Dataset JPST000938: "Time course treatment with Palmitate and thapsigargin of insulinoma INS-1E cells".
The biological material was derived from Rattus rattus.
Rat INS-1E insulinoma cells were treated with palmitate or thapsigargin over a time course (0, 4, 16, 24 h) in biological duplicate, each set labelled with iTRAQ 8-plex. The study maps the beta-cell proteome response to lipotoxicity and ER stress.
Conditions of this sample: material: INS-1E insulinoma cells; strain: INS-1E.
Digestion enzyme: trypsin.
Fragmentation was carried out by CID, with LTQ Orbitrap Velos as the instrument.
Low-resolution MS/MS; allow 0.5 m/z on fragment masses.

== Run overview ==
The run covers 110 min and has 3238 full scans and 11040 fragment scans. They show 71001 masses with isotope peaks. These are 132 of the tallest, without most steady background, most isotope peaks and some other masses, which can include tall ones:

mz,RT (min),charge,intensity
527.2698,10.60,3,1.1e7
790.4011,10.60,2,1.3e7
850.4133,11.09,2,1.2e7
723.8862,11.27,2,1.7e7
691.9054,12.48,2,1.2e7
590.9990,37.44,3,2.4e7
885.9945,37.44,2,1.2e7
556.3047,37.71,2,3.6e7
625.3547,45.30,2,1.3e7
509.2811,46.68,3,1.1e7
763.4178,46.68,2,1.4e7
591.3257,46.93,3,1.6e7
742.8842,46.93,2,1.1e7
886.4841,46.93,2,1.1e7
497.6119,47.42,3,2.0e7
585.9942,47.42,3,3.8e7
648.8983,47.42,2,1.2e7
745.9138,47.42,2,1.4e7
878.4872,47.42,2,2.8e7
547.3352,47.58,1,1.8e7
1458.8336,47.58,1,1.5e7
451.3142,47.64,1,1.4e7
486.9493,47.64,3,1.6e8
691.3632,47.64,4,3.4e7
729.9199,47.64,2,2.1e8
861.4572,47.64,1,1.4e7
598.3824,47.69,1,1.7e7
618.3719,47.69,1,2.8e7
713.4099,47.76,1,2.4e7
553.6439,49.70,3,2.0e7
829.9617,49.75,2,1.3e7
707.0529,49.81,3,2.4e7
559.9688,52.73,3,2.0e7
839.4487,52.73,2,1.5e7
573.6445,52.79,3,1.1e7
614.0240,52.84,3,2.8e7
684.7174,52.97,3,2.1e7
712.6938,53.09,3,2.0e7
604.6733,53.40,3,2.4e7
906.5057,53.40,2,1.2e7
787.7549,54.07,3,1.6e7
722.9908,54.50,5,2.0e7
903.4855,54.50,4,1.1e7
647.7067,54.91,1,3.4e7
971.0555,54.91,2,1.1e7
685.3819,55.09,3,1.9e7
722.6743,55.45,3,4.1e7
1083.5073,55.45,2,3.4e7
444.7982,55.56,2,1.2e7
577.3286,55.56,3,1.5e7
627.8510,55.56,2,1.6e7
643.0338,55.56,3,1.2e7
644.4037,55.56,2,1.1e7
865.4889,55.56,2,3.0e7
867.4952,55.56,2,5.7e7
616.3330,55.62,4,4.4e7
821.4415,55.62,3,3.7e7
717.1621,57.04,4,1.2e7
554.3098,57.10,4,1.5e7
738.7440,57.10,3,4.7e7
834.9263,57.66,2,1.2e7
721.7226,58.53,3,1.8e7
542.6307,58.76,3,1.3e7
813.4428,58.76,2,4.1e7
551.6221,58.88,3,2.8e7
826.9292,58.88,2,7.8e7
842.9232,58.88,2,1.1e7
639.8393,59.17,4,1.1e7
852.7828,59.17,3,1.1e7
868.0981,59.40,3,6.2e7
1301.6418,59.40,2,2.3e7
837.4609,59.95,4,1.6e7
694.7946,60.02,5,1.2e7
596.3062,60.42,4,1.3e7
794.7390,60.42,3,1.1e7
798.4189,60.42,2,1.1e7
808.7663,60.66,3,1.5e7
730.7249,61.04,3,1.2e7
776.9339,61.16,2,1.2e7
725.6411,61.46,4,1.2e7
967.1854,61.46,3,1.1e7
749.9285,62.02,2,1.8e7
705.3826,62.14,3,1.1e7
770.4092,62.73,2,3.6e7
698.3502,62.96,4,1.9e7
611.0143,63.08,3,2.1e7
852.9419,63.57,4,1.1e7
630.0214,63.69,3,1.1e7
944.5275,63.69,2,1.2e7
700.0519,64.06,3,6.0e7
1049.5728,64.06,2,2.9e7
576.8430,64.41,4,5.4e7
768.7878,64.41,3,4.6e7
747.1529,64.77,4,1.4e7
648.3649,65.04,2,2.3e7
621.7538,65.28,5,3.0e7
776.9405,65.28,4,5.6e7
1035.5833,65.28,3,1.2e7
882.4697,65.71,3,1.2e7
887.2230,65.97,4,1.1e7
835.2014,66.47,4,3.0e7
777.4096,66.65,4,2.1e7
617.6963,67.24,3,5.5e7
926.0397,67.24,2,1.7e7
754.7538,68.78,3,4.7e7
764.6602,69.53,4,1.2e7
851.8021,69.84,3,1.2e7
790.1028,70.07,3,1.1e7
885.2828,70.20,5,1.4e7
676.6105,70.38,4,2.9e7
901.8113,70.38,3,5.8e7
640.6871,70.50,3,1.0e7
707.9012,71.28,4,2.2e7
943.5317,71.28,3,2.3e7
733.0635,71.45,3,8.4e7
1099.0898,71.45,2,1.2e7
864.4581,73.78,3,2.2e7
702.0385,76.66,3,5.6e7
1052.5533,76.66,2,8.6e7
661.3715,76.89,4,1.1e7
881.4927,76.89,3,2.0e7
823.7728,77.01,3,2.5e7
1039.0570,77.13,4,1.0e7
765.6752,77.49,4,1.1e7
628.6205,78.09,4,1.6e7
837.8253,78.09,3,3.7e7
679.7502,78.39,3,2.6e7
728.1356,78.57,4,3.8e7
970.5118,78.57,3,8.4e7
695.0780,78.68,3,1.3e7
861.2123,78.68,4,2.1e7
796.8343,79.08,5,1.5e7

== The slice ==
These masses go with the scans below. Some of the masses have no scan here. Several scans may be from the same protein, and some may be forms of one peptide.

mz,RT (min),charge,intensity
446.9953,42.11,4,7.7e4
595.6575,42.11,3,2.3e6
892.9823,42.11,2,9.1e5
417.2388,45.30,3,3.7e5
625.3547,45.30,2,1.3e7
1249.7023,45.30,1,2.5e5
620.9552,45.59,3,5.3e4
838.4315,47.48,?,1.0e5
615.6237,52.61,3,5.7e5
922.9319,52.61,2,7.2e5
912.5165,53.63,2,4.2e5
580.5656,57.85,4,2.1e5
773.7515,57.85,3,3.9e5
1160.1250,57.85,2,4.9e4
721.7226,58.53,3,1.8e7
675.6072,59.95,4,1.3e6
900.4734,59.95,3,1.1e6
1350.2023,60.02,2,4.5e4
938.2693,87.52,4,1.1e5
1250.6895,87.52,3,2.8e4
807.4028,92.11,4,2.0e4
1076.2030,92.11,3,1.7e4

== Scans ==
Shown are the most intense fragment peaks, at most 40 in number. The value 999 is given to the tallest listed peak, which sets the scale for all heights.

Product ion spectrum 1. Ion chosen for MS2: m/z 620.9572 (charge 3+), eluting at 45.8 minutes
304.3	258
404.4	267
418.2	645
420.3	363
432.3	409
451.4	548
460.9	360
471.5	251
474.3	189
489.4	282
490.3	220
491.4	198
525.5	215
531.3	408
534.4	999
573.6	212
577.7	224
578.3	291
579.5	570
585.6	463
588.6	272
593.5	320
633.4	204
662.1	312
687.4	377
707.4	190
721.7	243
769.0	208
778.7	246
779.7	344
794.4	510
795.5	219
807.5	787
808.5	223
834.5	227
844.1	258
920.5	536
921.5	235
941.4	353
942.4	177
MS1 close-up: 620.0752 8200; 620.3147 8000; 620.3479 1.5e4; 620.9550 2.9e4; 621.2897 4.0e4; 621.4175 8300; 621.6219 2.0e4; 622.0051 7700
Matched peaks:
mz,ion
304.3,y2
404.4,b4++
418.2,b1
432.3,y3
471.5,y7++
531.3,y4
578.3,b2
585.6,y9++
633.4,y10-H2O++
779.7,b10++
807.5,b4
808.5,b4 isotope
844.1,b11++
920.5,b5
921.5,b5 isotope
941.4,y7
942.4,y7 isotope
Putative IDs:
#1 (+304.21)-LC(+57.02)NDLM(+31.99)SC(+57.02)VQER 0.90

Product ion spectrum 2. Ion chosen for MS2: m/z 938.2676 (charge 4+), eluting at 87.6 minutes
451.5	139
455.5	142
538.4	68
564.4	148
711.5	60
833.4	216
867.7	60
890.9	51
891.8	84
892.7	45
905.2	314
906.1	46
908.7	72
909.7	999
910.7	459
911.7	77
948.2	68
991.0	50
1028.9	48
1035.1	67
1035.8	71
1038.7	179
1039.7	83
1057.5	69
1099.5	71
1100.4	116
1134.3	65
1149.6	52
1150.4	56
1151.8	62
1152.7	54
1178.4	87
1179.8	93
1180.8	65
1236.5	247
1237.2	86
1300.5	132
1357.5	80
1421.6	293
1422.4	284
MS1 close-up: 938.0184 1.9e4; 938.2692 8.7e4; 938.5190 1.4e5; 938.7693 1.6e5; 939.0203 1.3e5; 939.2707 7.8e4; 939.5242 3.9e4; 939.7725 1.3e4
Matched peaks:
mz,ion
451.5,y1
455.5,y5++
564.4,y2
711.5,y3
833.4,b9++
890.9,b10++
909.7,y5
910.7,y5 isotope
1038.7,y6
1039.7,y6 isotope
1151.8,y7
1152.7,y7 isotope
1179.8,b14++
1236.5,b15++
1300.5,b16++
1421.6,b18++
Putative IDs:
#1 (+304.21)-LLEFQLALK(+304.21)DC(+57.02)EEC(+57.02)IQLEPTFIK(+304.21) 0.99

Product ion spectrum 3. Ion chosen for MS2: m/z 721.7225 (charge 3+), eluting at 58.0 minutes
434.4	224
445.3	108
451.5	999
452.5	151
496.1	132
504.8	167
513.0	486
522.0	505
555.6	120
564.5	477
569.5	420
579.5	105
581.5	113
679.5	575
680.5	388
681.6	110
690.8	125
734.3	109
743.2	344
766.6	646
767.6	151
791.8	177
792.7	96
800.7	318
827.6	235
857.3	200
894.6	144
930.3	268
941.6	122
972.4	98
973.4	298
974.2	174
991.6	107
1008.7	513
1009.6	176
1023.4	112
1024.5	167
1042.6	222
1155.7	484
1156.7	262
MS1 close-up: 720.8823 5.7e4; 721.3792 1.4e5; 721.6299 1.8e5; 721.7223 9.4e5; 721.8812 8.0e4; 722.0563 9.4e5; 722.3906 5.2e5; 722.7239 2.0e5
Matched peaks:
mz,ion
434.4,b1
451.5,y1
452.5,y1 isotope
504.8,y6++
513.0,b6-H2O++
522.0,b6++
564.5,y2
569.5,b7-H2O++
581.5,b2
679.5,y3
743.2,b10++
766.6,y4
767.6,y4 isotope
800.7,b11++
827.6,b4
857.3,b12++ or y12-NH3++
894.6,y5
941.6,b5
991.6,y6-NH3
1008.7,y6
1009.6,y6 isotope
1042.6,b6
1155.7,b7
1156.7,b7 isotope
Putative IDs:
#1 (+304.21)-EFVM(+15.99)NTINQSDIK(+304.21) 0.99

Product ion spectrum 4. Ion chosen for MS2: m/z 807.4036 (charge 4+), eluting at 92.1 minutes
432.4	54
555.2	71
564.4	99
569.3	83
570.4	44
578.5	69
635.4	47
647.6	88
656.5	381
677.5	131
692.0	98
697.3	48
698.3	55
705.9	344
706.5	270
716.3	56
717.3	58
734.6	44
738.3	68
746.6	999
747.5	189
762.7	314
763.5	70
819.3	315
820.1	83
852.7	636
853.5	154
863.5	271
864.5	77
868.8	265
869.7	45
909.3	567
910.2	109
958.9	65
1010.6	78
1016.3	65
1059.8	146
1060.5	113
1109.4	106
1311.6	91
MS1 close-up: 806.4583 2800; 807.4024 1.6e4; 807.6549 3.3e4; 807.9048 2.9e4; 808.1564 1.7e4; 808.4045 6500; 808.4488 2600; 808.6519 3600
Matched peaks:
mz,ion
569.3,y4
578.5,b2
656.5,b9++
677.5,b3
705.9,b10++
716.3,y5
734.6,b4
746.6,y11++
762.7,b11++
819.3,b12++
852.7,y13++
863.5,y6 or b5
868.8,b13++
909.3,y14++
1010.6,b6
1016.3,y16++
1059.8,y17++
1311.6,b9
Putative IDs:
#1 (+304.21)-C(+57.02)LVGEFVSDVLLVPENC(+57.02)QFFHQER 0.99

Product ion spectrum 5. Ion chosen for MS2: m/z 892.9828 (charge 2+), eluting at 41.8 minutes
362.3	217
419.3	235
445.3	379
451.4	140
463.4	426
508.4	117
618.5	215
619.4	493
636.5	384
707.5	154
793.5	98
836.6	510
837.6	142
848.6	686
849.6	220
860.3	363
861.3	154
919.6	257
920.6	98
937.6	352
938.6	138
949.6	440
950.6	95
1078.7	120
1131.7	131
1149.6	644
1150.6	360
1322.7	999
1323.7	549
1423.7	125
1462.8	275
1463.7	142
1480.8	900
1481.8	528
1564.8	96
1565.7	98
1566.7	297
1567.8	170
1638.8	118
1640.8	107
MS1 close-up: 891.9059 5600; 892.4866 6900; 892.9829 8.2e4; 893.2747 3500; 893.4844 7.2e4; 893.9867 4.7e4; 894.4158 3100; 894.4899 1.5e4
Matched peaks:
mz,ion
362.3,b1
445.3,b2-H2O
451.4,y1
463.4,b2
508.4,y2
618.5,y3-H2O
619.4,y3-NH3
636.5,y3
707.5,b4
836.6,b5
837.6,b5 isotope
848.6,y5
849.6,y5 isotope
919.6,b6-H2O
920.6,b6-H2O isotope
937.6,b6
938.6,b6 isotope
949.6,y6
950.6,y6 isotope
1078.7,y7
1131.7,b8-H2O
1149.6,b8
1150.6,b8 isotope
1322.7,y9
1323.7,y9 isotope
1423.7,y10
Putative IDs:
#1 (+304.21)-GTPFETPDQGK(+304.21) 0.99

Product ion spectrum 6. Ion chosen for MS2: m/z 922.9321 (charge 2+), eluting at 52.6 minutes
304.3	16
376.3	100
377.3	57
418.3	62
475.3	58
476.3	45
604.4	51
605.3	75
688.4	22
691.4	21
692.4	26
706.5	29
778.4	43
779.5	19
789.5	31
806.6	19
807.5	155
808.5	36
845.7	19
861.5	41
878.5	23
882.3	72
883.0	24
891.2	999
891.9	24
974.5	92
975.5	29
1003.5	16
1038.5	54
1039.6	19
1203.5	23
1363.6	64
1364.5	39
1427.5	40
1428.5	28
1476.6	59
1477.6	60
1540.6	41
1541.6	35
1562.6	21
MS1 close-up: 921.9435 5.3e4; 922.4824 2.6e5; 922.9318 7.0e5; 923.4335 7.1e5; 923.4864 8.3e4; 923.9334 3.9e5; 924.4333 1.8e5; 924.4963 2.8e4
Compared with scan 1, this peptide measures about 16.00 Da lighter. Recurring here: scan 1's b1, b4 and y2.
Matched peaks:
mz,ion
304.3,y2
418.3,b1
691.4,y5
692.4,b3
778.4,y6
789.5,b4-H2O
807.5,b4
808.5,b4 isotope
1038.5,y8
1427.5,y11
1428.5,y11 isotope
Putative IDs:
#1 (+304.21)-LC(+57.02)NDLM(+15.99)SC(+57.02)VQER 0.90

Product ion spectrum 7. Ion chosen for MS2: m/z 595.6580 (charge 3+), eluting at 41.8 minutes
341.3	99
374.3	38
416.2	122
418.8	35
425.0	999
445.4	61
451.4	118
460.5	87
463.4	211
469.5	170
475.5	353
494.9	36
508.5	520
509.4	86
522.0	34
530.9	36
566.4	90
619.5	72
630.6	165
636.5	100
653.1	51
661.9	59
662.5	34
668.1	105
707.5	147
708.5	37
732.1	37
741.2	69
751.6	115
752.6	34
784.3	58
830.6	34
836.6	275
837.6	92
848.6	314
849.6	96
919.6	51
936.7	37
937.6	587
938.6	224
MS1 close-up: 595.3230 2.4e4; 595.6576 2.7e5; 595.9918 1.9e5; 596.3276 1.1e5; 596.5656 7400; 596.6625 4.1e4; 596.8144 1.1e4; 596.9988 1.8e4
Same neutral mass as scan 5, in a different charge state and at about the same time. The peaks in common include that scan's b2, b4, b5, b6, y1, y2, y3 and y5.
Matched peaks:
mz,ion
418.8,b5++
425.0,y5++
445.4,b2-H2O
451.4,y1
460.5,b6-H2O++
463.4,b2
469.5,b6++
475.5,y6++
508.5,y2
509.4,y2 isotope
530.9,y7-H2O++
566.4,b8-H2O++
619.5,y3-NH3
630.6,b9-H2O++
636.5,y3
653.1,y9-H2O++
661.9,y9++
668.1,b10++
707.5,b4
708.5,b4 isotope
751.6,y4
752.6,y4 isotope
830.6,y5-H2O
836.6,b5
837.6,b5 isotope
848.6,y5
849.6,y5 isotope
919.6,b6-H2O
937.6,b6
938.6,b6 isotope
Putative IDs:
#1 (+304.21)-GTPFETPDQGK(+304.21) 0.99

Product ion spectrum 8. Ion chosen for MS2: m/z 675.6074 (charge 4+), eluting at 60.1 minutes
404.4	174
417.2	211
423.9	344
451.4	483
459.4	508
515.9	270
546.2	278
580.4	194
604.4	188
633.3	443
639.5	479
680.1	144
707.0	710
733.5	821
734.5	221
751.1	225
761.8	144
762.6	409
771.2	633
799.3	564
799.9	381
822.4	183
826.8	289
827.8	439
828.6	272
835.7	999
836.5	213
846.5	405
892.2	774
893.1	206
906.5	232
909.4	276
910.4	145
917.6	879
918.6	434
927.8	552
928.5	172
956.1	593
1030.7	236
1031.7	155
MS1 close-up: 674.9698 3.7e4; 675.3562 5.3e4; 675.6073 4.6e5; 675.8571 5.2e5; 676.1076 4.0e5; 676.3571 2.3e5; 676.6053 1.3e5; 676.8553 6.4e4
Matched peaks:
mz,ion
404.4,b1
417.2,y3
515.9,b7++
546.2,y4
580.4,b8++
604.4,b3
633.3,y5
680.1,b10++
707.0,y9++
733.5,b4
734.5,b4 isotope
771.2,y10++
835.7,y11++
846.5,b5
892.2,y12++
909.4,y7
910.4,y7 isotope
917.6,b6
918.6,b6 isotope
927.8,y13++
1030.7,b7
1031.7,b7 isotope
Putative IDs:
#1 (+304.21)-VAEELALEQAK(+304.21)M(+15.99)ESENQR 0.99

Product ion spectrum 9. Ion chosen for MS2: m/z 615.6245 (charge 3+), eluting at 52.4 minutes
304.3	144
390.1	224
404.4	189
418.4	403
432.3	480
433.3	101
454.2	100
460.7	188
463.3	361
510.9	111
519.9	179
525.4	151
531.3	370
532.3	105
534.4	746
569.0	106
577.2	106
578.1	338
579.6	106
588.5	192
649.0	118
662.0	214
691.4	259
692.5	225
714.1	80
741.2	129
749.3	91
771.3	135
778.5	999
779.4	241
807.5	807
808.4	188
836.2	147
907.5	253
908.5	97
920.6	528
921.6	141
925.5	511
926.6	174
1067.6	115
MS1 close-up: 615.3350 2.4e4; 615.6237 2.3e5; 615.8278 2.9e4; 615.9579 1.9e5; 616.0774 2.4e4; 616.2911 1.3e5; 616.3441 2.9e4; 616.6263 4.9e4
Same neutral mass as scan 6, in a different charge state and at about the same time. The peaks in common include that scan's b1, b4, y2, y5 and y6.
Matched peaks:
mz,ion
304.3,y2
390.1,y6++
418.4,b1
432.3,y3
433.3,y3 isotope
454.2,y7-H2O++
463.3,y7++
510.9,y8-H2O++
519.9,y8++
525.4,b6-H2O++
531.3,y4
532.3,y4 isotope
534.4,b6++
569.0,b7-H2O++ or y9-NH3++
578.1,b7++
649.0,b8-H2O++
691.4,y5
771.3,b10++
778.5,y6
779.4,y6 isotope
807.5,b4
808.4,b4 isotope
836.2,b11++
907.5,y7-H2O
908.5,y7-H2O isotope
920.6,b5
921.6,b5 isotope
925.5,y7
926.6,y7 isotope
1067.6,b6
Putative IDs:
#1 (+304.21)-LC(+57.02)NDLM(+15.99)SC(+57.02)VQER 0.99

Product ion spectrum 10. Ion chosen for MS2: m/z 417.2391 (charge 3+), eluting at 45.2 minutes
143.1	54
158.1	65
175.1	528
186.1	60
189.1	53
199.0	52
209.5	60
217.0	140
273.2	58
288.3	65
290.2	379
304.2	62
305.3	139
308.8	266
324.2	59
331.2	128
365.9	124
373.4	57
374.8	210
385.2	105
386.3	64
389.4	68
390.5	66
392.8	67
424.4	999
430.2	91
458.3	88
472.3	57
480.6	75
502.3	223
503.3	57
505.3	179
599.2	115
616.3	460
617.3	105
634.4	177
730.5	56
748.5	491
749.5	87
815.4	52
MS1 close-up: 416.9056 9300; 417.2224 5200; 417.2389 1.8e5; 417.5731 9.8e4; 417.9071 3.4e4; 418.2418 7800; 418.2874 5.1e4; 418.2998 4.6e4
Matched peaks:
mz,ion
158.1,y1-NH3
175.1,y1
273.2,y2-NH3
290.2,y2
308.8,y5++
365.9,b4-H2O++
373.4,y6++
374.8,b4++
385.2,y3-H2O
424.4,b5++
502.3,y4
503.3,y4 isotope
505.3,b2
616.3,y5
617.3,y5 isotope
634.4,b3
730.5,b4-H2O
748.5,b4
749.5,b4 isotope
815.4,y7-NH3
Putative IDs:
#1 (+304.21)-LSENVIDR 0.99

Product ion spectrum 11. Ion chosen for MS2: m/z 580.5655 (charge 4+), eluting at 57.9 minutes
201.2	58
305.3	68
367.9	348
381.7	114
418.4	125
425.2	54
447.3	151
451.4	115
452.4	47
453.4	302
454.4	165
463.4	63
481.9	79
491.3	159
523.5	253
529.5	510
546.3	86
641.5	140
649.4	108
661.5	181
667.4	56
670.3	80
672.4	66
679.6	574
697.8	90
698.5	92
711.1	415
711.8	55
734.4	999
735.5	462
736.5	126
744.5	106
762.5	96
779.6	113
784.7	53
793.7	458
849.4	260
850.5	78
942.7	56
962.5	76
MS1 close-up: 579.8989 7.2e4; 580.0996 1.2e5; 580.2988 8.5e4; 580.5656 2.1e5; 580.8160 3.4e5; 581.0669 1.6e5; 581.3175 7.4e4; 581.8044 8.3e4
Matched peaks:
mz,ion
367.9,y6++
381.7,b4++
418.4,b1
425.2,y7++
463.4,b5++
481.9,y8++
546.3,b2
661.5,b3
679.6,b6++
697.8,y9++
734.4,y6
735.5,y6 isotope
744.5,b4-H2O
762.5,b4
779.6,y10++
784.7,b8-H2O++
793.7,b8++
849.4,y7
850.5,y7 isotope
942.7,y13-H2O++
962.5,y8
Putative IDs:
#1 (+304.21)-LQDTYK(+304.21)LDPDM(+15.99)ISR 0.99

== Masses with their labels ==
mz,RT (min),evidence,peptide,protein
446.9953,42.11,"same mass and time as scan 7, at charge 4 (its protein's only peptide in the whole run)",(+304.21)-GTPFETPDQGK(+304.21),Ormdl3 (rests on one peptide)
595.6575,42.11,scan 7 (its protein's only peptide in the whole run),(+304.21)-GTPFETPDQGK(+304.21),Ormdl3 (rests on one peptide)
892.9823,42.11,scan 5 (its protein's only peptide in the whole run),(+304.21)-GTPFETPDQGK(+304.21),Ormdl3 (rests on one peptide)
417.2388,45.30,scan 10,(+304.21)-LSENVIDR,Chchd3
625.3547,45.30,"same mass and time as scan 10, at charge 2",(+304.21)-LSENVIDR,Chchd3
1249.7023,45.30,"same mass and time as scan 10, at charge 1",(+304.21)-LSENVIDR,Chchd3
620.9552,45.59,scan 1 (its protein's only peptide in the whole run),(+304.21)-LC(+57.02)NDLM(+31.99)SC(+57.02)VQER,Pacsin1 (rests on one peptide)
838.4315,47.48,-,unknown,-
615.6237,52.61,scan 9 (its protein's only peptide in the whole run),(+304.21)-LC(+57.02)NDLM(+15.99)SC(+57.02)VQER,Pacsin1 (rests on one peptide)
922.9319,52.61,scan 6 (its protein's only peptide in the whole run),(+304.21)-LC(+57.02)NDLM(+15.99)SC(+57.02)VQER,Pacsin1 (rests on one peptide)
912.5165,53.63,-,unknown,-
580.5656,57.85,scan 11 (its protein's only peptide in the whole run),(+304.21)-LQDTYK(+304.21)LDPDM(+15.99)ISR,P4ha2 (rests on one peptide)
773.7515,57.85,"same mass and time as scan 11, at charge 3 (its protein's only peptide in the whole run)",(+304.21)-LQDTYK(+304.21)LDPDM(+15.99)ISR,P4ha2 (rests on one peptide)
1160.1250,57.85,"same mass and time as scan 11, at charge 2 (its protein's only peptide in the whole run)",(+304.21)-LQDTYK(+304.21)LDPDM(+15.99)ISR,P4ha2 (rests on one peptide)
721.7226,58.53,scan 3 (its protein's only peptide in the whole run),(+304.21)-EFVM(+15.99)NTINQSDIK(+304.21),Pcf11 (rests on one peptide)
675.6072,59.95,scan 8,(+304.21)-VAEELALEQAK(+304.21)M(+15.99)ESENQR,Chchd3
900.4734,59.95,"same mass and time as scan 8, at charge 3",(+304.21)-VAEELALEQAK(+304.21)M(+15.99)ESENQR,Chchd3
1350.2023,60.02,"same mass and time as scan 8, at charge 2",(+304.21)-VAEELALEQAK(+304.21)M(+15.99)ESENQR,Chchd3
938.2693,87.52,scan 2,(+304.21)-LLEFQLALK(+304.21)DC(+57.02)EEC(+57.02)IQLEPTFIK(+304.21),Stip1
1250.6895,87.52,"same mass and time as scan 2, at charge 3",(+304.21)-LLEFQLALK(+304.21)DC(+57.02)EEC(+57.02)IQLEPTFIK(+304.21),Stip1
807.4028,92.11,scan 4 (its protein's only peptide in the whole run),(+304.21)-C(+57.02)LVGEFVSDVLLVPENC(+57.02)QFFHQER,Aplp2 (rests on one peptide)
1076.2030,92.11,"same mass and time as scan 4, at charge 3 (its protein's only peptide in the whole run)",(+304.21)-C(+57.02)LVGEFVSDVLLVPENC(+57.02)QFFHQER,Aplp2 (rests on one peptide)

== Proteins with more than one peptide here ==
- Scans 8 and 10: 2 peptides of Coiled-coil-helix-coiled-coil-helix domain containing 3 (Chchd3, A0A8I6AD55, Rattus norvegicus). These scans cover residues 28-35 and 66-83 of its 232 residues.